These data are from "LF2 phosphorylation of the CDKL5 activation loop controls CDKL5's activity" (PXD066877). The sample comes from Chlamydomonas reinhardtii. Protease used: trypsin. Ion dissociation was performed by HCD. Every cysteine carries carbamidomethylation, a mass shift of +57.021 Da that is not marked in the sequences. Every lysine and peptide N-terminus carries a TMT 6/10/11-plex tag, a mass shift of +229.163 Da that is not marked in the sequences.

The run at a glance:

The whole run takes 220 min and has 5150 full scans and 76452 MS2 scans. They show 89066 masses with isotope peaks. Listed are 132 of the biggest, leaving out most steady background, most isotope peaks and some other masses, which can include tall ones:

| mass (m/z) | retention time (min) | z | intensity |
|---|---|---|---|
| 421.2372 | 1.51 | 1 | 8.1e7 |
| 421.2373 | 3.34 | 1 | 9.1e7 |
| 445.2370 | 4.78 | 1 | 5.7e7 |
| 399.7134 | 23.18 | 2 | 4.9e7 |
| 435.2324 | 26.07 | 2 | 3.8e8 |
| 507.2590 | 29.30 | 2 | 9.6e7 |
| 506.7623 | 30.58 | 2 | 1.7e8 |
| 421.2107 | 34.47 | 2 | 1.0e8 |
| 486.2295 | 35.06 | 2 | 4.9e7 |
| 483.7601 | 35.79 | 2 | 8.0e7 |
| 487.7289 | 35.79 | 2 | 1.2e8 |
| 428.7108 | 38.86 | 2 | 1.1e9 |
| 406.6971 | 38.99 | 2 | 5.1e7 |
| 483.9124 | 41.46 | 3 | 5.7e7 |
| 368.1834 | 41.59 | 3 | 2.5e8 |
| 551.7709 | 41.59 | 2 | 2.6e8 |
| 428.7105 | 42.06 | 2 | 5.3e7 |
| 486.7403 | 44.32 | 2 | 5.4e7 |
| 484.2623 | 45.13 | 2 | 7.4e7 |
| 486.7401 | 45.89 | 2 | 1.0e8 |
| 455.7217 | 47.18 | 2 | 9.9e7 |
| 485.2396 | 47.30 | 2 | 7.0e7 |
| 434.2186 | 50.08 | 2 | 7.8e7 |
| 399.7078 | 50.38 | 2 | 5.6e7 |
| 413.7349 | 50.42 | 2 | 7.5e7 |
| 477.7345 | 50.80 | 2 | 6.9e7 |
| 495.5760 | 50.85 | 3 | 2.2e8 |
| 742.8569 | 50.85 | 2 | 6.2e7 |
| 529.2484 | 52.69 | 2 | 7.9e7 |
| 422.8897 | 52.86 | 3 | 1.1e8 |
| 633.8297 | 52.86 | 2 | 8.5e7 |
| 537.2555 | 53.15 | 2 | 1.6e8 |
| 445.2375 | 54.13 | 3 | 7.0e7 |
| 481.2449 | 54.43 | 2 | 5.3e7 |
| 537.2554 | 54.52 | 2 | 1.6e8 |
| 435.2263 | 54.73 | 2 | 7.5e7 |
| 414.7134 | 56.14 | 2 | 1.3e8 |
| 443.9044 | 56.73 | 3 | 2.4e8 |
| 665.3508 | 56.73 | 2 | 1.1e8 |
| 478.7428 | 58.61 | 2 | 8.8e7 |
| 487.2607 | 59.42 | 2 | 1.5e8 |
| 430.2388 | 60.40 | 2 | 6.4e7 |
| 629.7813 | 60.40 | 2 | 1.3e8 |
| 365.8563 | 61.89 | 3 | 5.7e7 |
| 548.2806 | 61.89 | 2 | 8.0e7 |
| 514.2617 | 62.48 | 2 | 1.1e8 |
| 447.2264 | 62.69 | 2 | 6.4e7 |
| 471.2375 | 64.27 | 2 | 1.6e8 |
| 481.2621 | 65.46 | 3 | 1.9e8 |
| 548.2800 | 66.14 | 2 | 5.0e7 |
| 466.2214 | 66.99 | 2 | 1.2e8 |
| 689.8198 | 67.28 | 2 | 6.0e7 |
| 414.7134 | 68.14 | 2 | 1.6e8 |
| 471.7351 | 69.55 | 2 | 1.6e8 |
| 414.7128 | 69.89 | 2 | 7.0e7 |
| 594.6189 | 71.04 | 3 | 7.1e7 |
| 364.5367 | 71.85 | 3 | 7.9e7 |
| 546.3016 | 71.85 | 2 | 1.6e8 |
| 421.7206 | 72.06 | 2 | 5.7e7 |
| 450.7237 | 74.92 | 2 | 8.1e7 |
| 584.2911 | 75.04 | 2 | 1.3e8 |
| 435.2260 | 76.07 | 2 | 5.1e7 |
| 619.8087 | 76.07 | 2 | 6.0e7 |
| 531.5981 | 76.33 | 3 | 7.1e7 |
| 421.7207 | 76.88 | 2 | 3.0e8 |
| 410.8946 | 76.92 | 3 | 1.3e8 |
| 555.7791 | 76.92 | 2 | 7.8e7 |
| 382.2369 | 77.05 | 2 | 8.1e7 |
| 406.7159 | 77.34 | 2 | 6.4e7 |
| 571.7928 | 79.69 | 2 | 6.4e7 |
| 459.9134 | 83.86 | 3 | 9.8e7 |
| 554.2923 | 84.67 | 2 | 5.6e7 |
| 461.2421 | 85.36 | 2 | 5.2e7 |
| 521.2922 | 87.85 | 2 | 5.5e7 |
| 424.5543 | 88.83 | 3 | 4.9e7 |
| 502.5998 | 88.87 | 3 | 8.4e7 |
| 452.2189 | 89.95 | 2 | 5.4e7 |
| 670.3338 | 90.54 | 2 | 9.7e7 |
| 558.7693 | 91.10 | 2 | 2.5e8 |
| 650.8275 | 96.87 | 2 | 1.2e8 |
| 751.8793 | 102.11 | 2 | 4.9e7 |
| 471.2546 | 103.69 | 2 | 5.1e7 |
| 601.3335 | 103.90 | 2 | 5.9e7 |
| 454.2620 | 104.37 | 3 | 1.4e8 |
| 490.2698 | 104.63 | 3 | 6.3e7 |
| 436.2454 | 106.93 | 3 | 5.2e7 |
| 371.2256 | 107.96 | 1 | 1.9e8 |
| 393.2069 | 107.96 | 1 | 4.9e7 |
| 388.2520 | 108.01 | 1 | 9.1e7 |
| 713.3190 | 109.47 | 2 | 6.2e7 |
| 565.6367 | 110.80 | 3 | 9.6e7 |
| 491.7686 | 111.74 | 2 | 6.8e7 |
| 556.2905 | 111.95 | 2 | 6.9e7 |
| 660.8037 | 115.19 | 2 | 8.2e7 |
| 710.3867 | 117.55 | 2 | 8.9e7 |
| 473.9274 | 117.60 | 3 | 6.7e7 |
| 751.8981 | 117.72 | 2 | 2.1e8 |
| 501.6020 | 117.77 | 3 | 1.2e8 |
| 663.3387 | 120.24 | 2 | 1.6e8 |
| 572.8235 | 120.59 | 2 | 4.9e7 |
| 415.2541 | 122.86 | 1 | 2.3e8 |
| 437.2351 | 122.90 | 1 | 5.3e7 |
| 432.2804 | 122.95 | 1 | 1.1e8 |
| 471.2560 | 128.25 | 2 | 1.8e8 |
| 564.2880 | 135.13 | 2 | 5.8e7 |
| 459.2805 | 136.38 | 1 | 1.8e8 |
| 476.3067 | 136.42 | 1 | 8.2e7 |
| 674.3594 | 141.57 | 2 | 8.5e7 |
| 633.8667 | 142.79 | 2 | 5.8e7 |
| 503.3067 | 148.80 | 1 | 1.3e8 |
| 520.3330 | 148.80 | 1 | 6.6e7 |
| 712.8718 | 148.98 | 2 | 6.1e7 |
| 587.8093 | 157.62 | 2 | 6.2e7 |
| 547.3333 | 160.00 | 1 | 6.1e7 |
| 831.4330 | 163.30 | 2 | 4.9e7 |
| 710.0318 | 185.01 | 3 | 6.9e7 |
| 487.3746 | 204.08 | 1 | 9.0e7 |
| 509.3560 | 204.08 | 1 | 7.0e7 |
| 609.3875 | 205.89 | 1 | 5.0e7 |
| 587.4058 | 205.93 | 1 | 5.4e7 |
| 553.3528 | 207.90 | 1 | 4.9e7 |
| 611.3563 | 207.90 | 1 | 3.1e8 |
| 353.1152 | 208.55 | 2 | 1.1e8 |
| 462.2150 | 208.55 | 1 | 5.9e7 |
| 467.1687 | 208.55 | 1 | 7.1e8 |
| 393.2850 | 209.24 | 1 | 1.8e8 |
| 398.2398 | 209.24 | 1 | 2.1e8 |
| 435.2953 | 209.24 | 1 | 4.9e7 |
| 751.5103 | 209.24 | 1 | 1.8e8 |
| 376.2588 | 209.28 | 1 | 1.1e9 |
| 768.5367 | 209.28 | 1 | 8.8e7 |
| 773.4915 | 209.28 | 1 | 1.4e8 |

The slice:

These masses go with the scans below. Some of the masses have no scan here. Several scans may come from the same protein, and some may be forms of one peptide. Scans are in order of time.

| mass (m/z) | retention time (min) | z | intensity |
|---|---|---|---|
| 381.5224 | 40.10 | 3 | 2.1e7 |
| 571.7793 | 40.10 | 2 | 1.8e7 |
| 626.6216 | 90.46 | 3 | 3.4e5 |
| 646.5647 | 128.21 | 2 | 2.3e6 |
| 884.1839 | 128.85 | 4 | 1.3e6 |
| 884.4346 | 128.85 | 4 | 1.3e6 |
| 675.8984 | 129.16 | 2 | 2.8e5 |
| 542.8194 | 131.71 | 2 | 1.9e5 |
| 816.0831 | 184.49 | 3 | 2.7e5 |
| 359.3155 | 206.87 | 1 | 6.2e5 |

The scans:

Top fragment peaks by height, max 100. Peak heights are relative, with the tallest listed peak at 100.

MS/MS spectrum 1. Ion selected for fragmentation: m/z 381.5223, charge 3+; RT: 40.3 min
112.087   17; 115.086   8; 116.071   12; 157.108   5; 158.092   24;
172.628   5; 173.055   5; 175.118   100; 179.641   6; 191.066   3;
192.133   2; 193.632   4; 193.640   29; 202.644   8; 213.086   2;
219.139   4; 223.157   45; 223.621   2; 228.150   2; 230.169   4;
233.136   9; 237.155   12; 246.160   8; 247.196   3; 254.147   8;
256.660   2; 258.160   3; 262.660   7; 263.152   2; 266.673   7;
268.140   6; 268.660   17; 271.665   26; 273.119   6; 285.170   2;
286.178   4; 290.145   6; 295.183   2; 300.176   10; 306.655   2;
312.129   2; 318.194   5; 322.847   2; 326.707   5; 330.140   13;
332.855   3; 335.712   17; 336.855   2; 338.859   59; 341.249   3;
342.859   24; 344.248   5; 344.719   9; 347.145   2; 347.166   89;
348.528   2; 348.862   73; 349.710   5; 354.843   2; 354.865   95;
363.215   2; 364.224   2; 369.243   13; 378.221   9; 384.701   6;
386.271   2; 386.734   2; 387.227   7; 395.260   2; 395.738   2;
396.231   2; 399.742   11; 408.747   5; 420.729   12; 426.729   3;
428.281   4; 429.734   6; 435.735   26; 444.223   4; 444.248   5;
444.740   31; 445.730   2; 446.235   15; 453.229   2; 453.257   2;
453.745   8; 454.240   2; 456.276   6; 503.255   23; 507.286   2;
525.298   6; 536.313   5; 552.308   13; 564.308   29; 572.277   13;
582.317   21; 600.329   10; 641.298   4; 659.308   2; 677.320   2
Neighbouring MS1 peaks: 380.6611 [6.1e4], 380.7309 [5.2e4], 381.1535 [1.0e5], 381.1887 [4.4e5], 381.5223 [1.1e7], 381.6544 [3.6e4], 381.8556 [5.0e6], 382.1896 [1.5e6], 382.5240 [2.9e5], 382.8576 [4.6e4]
Annotated peaks: immonium R-NH3 112.09; y1-H2O 157.11; y1-NH3 158.09; internal GD 173.06; y1 175.12; b1++ 193.64; y4++ 223.62; b2-H2O++ 228.15; tag ion 230.17; b2++ 237.16; b3-H3PO4++ 271.67; y2-NH3 273.12; y2 290.15; b4-H3PO4++ 300.18; y3-NH3 330.14; y3 347.17; precursor-H3PO4+++ 348.86; b5-H3PO4++ 349.71; b6-H3PO4++ 378.22; b1 386.27; b7-H3PO4++ 435.74; y4 446.24; b2-NH3 456.28; y5 503.26; y6-H3PO4 572.28; y7-H3PO4 659.31
Rank 1: RSS[Phospho]GVGDR
Assignment confidence: 0.95
Other contenders: n/a

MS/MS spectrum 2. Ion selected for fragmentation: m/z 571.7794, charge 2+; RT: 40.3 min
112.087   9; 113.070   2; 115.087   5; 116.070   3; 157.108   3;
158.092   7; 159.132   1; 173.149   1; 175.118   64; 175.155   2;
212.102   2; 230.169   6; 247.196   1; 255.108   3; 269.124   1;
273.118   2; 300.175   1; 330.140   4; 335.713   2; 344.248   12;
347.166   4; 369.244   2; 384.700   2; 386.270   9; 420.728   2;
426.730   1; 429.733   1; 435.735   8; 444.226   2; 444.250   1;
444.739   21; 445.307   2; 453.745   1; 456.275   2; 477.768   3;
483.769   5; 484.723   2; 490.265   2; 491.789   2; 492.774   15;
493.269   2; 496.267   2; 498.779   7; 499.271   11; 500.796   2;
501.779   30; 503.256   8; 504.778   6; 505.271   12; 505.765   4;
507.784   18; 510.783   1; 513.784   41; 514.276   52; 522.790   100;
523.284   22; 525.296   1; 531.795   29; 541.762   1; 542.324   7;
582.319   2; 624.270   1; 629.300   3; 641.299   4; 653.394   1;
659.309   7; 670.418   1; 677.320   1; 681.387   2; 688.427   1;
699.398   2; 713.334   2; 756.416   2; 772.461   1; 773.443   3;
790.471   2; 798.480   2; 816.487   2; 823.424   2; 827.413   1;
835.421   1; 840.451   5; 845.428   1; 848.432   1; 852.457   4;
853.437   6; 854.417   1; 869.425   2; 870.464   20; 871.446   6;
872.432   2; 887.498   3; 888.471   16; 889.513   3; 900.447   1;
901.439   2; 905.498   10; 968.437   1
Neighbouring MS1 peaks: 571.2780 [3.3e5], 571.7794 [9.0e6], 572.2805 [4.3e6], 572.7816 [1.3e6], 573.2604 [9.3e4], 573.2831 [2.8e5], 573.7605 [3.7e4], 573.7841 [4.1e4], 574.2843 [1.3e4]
Same neutral mass as scan 1, in a different charge state and at about the same time. Recurring here: that scan's b1, y1, y3 and y5.
Annotated peaks: immonium R-NH3 112.09; y1-H2O 157.11; y1-NH3 158.09; y1 175.12; tag ion 230.17; y2-NH3 273.12; b4-H3PO4++ 300.18; y3-NH3 330.14; y3 347.17; b1 386.27; b7-H3PO4++ 435.74; a2 445.31; b2-NH3 456.28; b7++ 484.72; y5 503.26; precursor-H3PO4++ 522.79; b3-H3PO4 542.32; y7-H3PO4 659.31; b7-H3PO4 870.46; b7 968.44
Rank 1: RSS[Phospho]GVGDR
Assignment confidence: 0.90
Other contenders: RS[Phospho]SGVGDR (prob. 0.10)

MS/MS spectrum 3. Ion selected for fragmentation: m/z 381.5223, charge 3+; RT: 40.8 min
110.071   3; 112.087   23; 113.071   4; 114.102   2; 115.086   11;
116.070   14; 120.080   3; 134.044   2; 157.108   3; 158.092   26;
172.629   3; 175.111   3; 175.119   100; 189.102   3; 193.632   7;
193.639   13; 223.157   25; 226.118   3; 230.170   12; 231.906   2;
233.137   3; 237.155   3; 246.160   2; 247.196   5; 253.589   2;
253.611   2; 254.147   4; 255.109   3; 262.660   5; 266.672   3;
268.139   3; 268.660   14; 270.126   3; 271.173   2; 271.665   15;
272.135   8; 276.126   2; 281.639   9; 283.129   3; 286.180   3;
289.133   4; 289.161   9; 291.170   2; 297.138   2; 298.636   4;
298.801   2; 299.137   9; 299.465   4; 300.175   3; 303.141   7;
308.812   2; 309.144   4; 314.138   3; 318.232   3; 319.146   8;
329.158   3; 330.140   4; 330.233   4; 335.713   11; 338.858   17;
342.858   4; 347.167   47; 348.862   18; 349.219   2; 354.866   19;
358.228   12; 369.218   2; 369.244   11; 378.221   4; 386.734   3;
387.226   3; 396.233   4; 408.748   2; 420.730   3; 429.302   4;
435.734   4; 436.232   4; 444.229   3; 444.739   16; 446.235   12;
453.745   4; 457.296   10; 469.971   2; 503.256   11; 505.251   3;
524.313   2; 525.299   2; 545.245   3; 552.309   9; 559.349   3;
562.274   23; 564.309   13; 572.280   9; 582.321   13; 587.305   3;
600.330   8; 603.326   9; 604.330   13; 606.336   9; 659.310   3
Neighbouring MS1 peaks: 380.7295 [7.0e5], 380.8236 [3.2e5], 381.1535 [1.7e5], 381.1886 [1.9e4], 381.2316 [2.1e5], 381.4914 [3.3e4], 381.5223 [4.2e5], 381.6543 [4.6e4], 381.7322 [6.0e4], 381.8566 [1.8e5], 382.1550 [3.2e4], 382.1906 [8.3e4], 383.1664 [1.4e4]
The same precursor as scan 1. Shared peaks include scan 1's b1++, b2++, y1, y3, y4 and y5.
Annotated peaks: immonium R-NH3 112.09; y1-H2O 157.11; y1-NH3 158.09; y1 175.12; b1++ 193.64; tag ion 230.17; b2++ 237.16; b3-H3PO4++ 271.67; y2-H2O 272.14; b4-H3PO4++ 300.18; y3-H2O 329.16; y3-NH3 330.14; y3 347.17; precursor-H3PO4+++ 348.86; b6-H3PO4++ 378.22; b7-H3PO4++ 435.73; b7-H3PO4++ M+1 436.23; y4 446.24; y5 503.26; y6-H3PO4 572.28; y7-H3PO4 659.31
Rank 1: RSS[Phospho]GVGDR
Assignment confidence: 0.90
Other contenders: RS[Phospho]SGVGDR (prob. 0.05)

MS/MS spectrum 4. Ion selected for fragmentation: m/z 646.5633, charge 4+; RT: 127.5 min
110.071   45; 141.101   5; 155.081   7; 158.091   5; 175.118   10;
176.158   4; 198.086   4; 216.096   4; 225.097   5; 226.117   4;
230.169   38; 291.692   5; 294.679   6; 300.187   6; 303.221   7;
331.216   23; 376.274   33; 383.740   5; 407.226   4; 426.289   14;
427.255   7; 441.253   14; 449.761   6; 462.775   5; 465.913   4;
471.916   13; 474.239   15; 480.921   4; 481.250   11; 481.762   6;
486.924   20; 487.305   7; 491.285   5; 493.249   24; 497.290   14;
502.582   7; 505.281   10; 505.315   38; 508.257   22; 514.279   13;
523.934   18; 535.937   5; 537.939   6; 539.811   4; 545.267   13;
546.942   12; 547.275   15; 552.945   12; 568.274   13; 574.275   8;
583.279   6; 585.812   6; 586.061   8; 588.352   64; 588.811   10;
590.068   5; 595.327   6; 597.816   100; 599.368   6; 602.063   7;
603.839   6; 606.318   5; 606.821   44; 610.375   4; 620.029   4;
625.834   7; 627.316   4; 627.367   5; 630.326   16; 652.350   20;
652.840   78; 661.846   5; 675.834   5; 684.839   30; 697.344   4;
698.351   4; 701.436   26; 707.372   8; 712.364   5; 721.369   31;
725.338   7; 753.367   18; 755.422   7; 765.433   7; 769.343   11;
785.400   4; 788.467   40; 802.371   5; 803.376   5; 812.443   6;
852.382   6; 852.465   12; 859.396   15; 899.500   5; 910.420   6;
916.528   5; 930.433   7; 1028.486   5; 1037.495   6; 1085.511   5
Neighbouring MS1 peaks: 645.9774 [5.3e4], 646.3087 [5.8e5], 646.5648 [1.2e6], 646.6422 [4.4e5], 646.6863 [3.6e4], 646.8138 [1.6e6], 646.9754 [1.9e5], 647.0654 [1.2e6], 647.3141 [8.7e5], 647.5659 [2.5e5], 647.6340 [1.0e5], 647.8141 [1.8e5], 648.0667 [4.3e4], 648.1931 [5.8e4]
Annotated peaks: immonium H 110.07; tag ion 230.17; a1 303.22; b1 331.22; y1 376.27; b5-H3PO4++ 383.74; b6-H3PO4++ 441.25; y6-H2O++ 481.76; y2-H2O 487.31; b3-H3PO4 497.29; b7-H3PO4++ 505.28; y2 505.32; b7-H2O++ 545.27; y3-CH4SO 588.35; b4-H3PO4 610.38; y3 652.35; b10-H3PO4++ 684.84; y4-CH4SO 701.44; b11-H3PO4++ 753.37; y4 765.43; y5-CH4SO 788.47; y5 852.47; y6-CH4SO 916.53
Rank 1: TPS[Phospho]LRDQPM[Oxidation]DHQSLM[Oxidation]EK
Assignment confidence: 0.90
Other contenders: T[Phospho]PSLRDQPM[Oxidation]DHQSLM[Oxidation]EK (prob. 0.05)

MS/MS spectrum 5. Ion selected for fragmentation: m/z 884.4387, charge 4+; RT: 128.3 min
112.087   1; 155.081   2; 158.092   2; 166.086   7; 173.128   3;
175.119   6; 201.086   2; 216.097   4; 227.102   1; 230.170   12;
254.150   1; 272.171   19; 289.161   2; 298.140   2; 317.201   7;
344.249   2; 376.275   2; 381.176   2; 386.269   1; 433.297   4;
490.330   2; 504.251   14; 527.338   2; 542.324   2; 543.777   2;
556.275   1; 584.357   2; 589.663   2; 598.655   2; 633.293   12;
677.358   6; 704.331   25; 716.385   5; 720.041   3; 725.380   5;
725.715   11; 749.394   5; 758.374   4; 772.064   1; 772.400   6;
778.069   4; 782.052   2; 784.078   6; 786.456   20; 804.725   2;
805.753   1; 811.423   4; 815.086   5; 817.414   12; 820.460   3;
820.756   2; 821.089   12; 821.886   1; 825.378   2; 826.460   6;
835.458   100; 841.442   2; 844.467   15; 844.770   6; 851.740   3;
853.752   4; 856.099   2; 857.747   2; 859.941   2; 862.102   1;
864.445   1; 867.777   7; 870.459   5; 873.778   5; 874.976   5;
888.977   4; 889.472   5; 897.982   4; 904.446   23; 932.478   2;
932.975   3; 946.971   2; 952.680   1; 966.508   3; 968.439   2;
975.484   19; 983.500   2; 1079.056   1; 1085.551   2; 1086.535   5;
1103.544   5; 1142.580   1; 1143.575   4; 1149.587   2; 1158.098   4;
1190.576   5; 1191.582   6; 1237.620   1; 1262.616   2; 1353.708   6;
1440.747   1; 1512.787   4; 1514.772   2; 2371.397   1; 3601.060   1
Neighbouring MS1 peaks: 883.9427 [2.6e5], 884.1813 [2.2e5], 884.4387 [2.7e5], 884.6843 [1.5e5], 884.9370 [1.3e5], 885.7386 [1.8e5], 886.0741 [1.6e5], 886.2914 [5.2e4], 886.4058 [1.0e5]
Annotated peaks: immonium R-NH3 112.09; y1-NH3 158.09; y1 175.12; tag ion 230.17; y3 289.16; internal PEA 298.14; internal PGPE 381.18; b1 386.27; y5 504.25; b3-H3PO4 542.32; y6 633.29; y7 704.33; y8 817.41; b7-H3PO4 870.46; y9 904.45; b7 968.44; y10 975.48; y11 1103.54; y12 1190.58; y12 M+1 1191.58
Rank 1: RS[Phospho]SGVGDRRPSQEGLPGPEASQASLAESQGGR with an M+2 precursor
Assignment confidence: 0.40
Other contenders: RSS[Phospho]GVGDRRPSQEGLPGPEASQASLAESQGGR with an M+2 precursor (prob. 0.40); RS[Phospho]SGVGDRRPSQ[Deamidated]EGLPGPEASQASLAESQGGR with an M+1 precursor (prob. 0.05)

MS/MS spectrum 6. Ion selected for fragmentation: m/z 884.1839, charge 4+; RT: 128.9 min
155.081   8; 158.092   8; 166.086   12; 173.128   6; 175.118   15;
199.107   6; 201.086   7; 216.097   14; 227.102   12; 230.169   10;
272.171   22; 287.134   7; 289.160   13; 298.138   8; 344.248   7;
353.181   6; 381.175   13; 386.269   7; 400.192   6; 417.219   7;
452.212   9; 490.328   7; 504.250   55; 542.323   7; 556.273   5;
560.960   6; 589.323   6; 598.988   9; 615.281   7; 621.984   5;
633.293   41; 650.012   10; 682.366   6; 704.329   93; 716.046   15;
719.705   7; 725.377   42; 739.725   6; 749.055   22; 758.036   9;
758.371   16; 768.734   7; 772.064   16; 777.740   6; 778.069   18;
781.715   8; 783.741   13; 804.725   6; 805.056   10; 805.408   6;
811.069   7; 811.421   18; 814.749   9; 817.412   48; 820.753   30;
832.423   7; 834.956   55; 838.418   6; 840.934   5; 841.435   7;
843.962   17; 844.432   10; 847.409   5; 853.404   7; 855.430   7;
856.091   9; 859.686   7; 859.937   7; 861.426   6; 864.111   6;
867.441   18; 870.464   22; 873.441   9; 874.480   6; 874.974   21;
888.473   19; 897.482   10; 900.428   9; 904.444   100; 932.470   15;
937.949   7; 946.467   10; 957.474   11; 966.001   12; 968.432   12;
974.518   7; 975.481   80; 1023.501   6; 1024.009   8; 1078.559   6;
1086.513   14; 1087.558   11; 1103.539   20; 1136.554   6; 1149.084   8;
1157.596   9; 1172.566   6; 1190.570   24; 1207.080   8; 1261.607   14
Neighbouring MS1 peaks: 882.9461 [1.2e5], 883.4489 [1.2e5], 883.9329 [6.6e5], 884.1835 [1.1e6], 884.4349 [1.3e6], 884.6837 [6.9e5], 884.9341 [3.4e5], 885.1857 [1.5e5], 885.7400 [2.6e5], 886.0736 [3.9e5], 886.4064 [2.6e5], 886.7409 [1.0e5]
Annotated peaks: internal PG 155.08; y1-NH3 158.09; y1 175.12; internal PE-CO 199.11; internal EA 201.09; internal SQ 216.10; internal PE 227.10; tag ion 230.17; internal ASQ 287.13; y3 289.16; internal PEA 298.14; internal PGPE 381.18; b1 386.27; y4-NH3 400.19; y4 417.22; internal PGPEA 452.21; y5 504.25; b3-H3PO4 542.32; y6-H2O 615.28; y6 633.29; y7 704.33; b19+++ 758.04; b19+++ M+1 758.37; b20+++ 781.72; y8 817.41; b14-H3PO4++ 840.93; b14-H3PO4++ M+1 841.44; b6 853.40; b7-H3PO4 870.46; b15-H3PO4++ 897.48; y9 904.44; b15-NH3++ 937.95; b15++ 946.47; y10-H2O 957.47; b7 968.43; b17-H3PO4++ 974.52; y10 975.48; b17++ 1023.50; b17++ M+1 1024.01; y11-NH3 1086.51; b19-H3PO4++ 1087.56; y11 1103.54; b19++ 1136.55; y12-H2O 1172.57; y12 1190.57; b21-NH3++ 1207.08; y13 1261.61
Rank 1: RSS[Phospho]GVGDRRPSQEGLPGPEASQASLAESQGGR with an M+1 precursor
Assignment confidence: 0.45
Other contenders: RS[Phospho]SGVGDRRPSQEGLPGPEASQASLAESQGGR with an M+1 precursor (prob. 0.40); RSSGVGDRRPS[Phospho]QEGLPGPEASQASLAESQGGR with an M+1 precursor (prob. 0.15)

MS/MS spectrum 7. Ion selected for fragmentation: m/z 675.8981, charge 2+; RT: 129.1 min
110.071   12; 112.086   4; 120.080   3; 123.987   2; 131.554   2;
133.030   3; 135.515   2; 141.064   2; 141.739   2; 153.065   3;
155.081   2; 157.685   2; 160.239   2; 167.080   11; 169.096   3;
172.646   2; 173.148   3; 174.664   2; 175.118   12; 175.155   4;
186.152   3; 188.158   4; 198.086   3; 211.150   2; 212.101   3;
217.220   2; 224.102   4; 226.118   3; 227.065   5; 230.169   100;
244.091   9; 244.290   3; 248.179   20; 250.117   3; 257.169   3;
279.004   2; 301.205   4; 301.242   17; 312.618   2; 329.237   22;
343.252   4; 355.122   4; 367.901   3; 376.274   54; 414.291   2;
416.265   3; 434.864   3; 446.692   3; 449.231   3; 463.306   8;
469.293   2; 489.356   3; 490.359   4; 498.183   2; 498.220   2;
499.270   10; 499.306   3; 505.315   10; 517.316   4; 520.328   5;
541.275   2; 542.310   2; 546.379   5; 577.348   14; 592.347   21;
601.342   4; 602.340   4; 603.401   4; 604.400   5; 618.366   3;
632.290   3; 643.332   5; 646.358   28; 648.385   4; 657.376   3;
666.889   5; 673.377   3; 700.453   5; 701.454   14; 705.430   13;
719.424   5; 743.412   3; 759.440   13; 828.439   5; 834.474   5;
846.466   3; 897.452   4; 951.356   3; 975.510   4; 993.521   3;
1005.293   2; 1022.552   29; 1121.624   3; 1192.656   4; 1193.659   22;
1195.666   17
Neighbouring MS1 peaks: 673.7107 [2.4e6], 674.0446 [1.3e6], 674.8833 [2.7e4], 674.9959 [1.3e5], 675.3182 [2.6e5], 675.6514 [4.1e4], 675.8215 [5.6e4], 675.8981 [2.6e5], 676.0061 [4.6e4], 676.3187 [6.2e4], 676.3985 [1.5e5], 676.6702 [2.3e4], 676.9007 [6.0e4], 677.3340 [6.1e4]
Annotated peaks: tag ion 230.17; a1 301.24; b1 329.24; y1 376.27; b2 416.27; b3-H2O 499.31; y2 505.32; b3 517.32; y3 592.35; a4 618.37; b4 646.36; precursor-H2O++ 666.89; y4 705.43; b5 759.44; y5 834.47; b6 846.47; b7 975.51; y7 1022.55
Rank 1: VSTEISEK
Assignment confidence: 0.99
Other contenders: n/a

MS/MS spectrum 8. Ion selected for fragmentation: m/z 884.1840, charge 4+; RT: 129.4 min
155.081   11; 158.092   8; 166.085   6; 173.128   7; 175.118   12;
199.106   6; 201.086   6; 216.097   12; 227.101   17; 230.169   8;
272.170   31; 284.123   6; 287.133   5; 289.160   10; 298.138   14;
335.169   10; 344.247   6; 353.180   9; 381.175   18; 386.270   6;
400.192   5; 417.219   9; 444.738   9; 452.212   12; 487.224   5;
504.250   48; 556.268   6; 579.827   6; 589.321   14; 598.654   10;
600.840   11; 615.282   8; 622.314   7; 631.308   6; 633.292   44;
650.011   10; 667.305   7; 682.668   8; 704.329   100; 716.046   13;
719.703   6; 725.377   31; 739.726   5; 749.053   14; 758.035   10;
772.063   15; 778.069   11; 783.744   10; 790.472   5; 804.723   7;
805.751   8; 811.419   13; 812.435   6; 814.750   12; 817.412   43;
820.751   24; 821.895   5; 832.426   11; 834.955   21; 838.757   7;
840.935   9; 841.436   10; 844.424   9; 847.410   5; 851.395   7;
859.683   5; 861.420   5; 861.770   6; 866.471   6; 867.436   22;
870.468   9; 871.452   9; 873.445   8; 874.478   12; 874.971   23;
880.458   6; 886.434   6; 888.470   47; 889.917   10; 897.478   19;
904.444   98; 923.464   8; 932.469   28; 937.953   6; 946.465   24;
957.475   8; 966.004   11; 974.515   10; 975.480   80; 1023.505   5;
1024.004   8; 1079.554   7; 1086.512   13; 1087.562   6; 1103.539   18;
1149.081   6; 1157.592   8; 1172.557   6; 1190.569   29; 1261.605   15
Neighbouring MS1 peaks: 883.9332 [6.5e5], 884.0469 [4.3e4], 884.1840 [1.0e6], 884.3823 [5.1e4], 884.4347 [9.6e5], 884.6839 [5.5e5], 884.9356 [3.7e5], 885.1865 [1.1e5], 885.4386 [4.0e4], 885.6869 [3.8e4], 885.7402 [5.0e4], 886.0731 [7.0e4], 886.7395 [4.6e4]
Annotated peaks: internal PG 155.08; y1-NH3 158.09; y1 175.12; internal PE-CO 199.11; internal EA 201.09; internal SQ 216.10; internal PE 227.10; tag ion 230.17; internal GPE 284.12; internal ASQ 287.13; y3 289.16; internal PEA 298.14; internal PGPE 381.18; b1 386.27; y4-NH3 400.19; y4 417.22; b7++ 444.74; internal PGPEA 452.21; y5-NH3 487.22; y5 504.25; b9++ 600.84; y6-H2O 615.28; y13++ 631.31; y6 633.29; b17+++ 682.67; y7 704.33; b19+++ 758.04; y8 817.41; b14-H3PO4++ 840.94; b14-H3PO4++ M+1 841.44; b13++ 861.42; y9-H2O 886.43; b7 888.47; b14++ 889.92; b15-H3PO4++ 897.48; y9 904.44; b15-NH3++ 937.95; b15++ 946.47; y10-H2O 957.48; b17-H3PO4++ 974.52; y10 975.48; b17++ 1023.51; b17++ M+1 1024.00; y11-NH3 1086.51; b19-H3PO4++ 1087.56; y11 1103.54; y12-H2O 1172.56; y12 1190.57; y13 1261.61
Rank 1: RSSGVGDRRPS[Phospho]QEGLPGPEASQASLAESQGGR with an M+1 precursor
Assignment confidence: 0.98
Other contenders: n/a

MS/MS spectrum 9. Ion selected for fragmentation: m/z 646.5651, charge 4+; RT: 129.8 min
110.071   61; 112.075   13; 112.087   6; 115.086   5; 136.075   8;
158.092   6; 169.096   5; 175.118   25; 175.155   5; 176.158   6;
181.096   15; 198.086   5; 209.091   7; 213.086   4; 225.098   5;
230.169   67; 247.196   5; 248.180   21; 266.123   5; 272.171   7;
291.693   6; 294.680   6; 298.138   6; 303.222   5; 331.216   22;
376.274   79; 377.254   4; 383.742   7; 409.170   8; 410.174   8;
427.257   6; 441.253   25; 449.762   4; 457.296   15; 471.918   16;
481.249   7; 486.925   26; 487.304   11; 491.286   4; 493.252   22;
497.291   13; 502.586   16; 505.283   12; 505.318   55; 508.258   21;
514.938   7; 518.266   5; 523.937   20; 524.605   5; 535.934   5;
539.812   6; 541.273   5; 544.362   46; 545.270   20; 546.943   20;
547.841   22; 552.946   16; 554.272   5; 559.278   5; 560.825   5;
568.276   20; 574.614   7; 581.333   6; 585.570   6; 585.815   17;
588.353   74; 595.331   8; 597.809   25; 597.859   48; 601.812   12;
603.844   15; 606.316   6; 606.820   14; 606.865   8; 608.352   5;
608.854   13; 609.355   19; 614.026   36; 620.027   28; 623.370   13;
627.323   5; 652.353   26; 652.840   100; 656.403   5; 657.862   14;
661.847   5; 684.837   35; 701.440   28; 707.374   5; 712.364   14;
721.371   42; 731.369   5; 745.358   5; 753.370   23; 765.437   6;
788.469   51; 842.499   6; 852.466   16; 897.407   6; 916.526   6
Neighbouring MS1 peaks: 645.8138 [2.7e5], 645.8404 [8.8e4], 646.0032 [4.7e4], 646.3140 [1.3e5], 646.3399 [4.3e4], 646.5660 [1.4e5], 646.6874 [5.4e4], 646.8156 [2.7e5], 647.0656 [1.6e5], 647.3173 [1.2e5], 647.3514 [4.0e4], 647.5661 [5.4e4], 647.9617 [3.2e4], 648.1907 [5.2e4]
The same precursor as scan 4, but 2 min later. The peaks in common include scan 4's b1, y1, y2, y3, y4 and y5.
Annotated peaks: immonium H 110.07; immonium R-NH3 112.09; tag ion 230.17; a1 303.22; b1 331.22; y1 376.27; b5-H3PO4++ 383.74; b6-H3PO4++ 441.25; y2-H2O 487.30; b3-H3PO4 497.29; b7-H3PO4++ 505.28; y2 505.32; b7-H2O++ 545.27; b7++ 554.27; y3-CH4SO 588.35; b9-H3PO4++ 627.32; y3 652.35; b10-H3PO4++ 684.84; y4-CH4SO 701.44; b11-H3PO4++ 753.37; y4 765.44; y5-CH4SO 788.47; y5 852.47; y6-CH4SO 916.53
Rank 1: TPS[Phospho]LRDQPM[Oxidation]DHQSLM[Oxidation]EK
Assignment confidence: 0.90
Other contenders: T[Phospho]PSLRDQPM[Oxidation]DHQSLM[Oxidation]EK (prob. 0.10)

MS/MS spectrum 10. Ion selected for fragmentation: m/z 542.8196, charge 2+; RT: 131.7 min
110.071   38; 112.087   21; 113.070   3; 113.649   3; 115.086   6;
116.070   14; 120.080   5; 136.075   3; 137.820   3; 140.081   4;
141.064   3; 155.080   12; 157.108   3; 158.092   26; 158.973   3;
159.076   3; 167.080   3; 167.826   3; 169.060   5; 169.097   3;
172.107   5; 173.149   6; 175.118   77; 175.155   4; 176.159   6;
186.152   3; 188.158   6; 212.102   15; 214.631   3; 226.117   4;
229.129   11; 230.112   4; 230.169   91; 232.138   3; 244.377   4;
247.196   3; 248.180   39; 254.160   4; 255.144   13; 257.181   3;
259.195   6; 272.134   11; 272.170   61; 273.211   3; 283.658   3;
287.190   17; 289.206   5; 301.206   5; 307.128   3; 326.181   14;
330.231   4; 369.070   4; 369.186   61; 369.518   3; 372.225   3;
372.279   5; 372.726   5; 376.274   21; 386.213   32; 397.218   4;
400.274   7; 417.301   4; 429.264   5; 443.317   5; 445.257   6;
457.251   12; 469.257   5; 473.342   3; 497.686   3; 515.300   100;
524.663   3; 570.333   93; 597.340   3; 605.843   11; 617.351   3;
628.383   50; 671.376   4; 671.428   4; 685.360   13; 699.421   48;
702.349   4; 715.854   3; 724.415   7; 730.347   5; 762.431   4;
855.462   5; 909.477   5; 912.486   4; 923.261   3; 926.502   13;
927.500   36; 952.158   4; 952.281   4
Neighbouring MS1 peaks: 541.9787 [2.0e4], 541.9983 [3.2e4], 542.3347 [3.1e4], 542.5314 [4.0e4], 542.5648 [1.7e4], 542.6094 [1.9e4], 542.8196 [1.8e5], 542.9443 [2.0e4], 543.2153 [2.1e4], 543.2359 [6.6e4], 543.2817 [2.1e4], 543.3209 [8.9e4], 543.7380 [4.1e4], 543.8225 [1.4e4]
Annotated peaks: immonium R-NH3 112.09; internal PG 155.08; y1-H2O 157.11; y1-NH3 158.09; internal AP 169.10; y1 175.12; internal PGG 212.10; internal APG 226.12; y5++ 229.13; tag ion 230.17; y2 232.14; a1 259.20; y3-NH3 272.13; b1 287.19; y4-NH3 369.19; a2 372.28; y4 386.21; b2 400.27; y5 457.25; b3 515.30; y6 570.33; b4 628.38; a5 671.43; y7 685.36; b5 699.42
Rank 1: GLDLAPGGR
Assignment confidence: 0.99
Other contenders: n/a

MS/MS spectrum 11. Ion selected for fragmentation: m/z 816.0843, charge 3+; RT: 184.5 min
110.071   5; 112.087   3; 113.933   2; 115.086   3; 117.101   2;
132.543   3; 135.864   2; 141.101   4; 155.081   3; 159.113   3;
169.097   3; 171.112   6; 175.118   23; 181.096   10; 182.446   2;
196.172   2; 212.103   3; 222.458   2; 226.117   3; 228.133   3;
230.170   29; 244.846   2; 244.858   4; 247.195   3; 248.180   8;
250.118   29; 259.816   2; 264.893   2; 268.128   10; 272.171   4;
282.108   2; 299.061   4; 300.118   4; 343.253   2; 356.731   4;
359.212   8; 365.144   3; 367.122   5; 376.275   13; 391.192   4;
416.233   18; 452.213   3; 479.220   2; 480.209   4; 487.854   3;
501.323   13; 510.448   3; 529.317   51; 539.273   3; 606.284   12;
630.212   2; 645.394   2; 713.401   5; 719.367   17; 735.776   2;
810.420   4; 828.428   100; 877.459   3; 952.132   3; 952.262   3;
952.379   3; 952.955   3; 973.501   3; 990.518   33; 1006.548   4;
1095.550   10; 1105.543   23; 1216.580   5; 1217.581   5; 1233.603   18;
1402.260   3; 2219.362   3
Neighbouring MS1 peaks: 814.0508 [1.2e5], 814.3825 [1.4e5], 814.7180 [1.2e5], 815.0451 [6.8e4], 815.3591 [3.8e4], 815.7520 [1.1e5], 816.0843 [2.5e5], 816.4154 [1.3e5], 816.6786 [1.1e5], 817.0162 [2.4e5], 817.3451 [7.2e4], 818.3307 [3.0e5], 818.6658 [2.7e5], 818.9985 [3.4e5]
Annotated peaks: immonium R-NH3 112.09; internal GL 171.11; y1 175.12; internal VQ 228.13; tag ion 230.17; internal PSD-H2O 282.11; internal PSD 300.12; b1 359.21; y3 391.19; b2 416.23; a3 501.32; b3 529.32; y5 606.28; b5 713.40; y6 719.37; b6-H2O 810.42; b6 828.43; y9 990.52; b9-H2O 1095.55; y10 1105.54; y11-NH3 1216.58; y11-NH3 M+1 1217.58; y11 1233.60
Rank 1: EGLPSDPTSVQN[Deamidated]GTILTNSER with an M+1 precursor
Assignment confidence: 0.90
Other contenders: n/a

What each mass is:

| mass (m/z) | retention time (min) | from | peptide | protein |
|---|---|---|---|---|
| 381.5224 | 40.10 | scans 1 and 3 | RSS[Phospho]GVGDR | ODA11 |
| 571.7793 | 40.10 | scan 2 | RSS[Phospho]GVGDR (site uncertain) | ODA11 |
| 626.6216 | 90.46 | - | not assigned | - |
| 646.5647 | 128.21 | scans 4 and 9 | TPS[Phospho]LRDQPM[Oxidation]DHQSLM[Oxidation]EK (site uncertain) | ODA11 |
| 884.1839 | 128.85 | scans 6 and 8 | RSSGVGDRRPS[Phospho]QEGLPGPEASQASLAESQGGR with an M+1 precursor | ODA11 |
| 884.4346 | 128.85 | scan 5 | RS[Phospho]SGVGDRRPSQEGLPGPEASQASLAESQGGR with an M+2 precursor (modification uncertain) | ODA11 |
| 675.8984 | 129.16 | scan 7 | VSTEISEK | ODA11 |
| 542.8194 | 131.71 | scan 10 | GLDLAPGGR | ODA11 |
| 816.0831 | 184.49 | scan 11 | EGLPSDPTSVQN[Deamidated]GTILTNSER with an M+1 precursor | ODA11 |
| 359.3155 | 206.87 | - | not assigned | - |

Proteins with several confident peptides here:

- Scans 1, 2, 3, 4, 5, 6, 7, 8, 9, 10 and 11: 6 peptides of Dynein alpha chain, flagellar outer arm (ODA11, Q39610). These scans cover residues 3332-3352, 3544-3551, 3607-3615, 3624-3640 and 3643-3674 of its 4499 residues.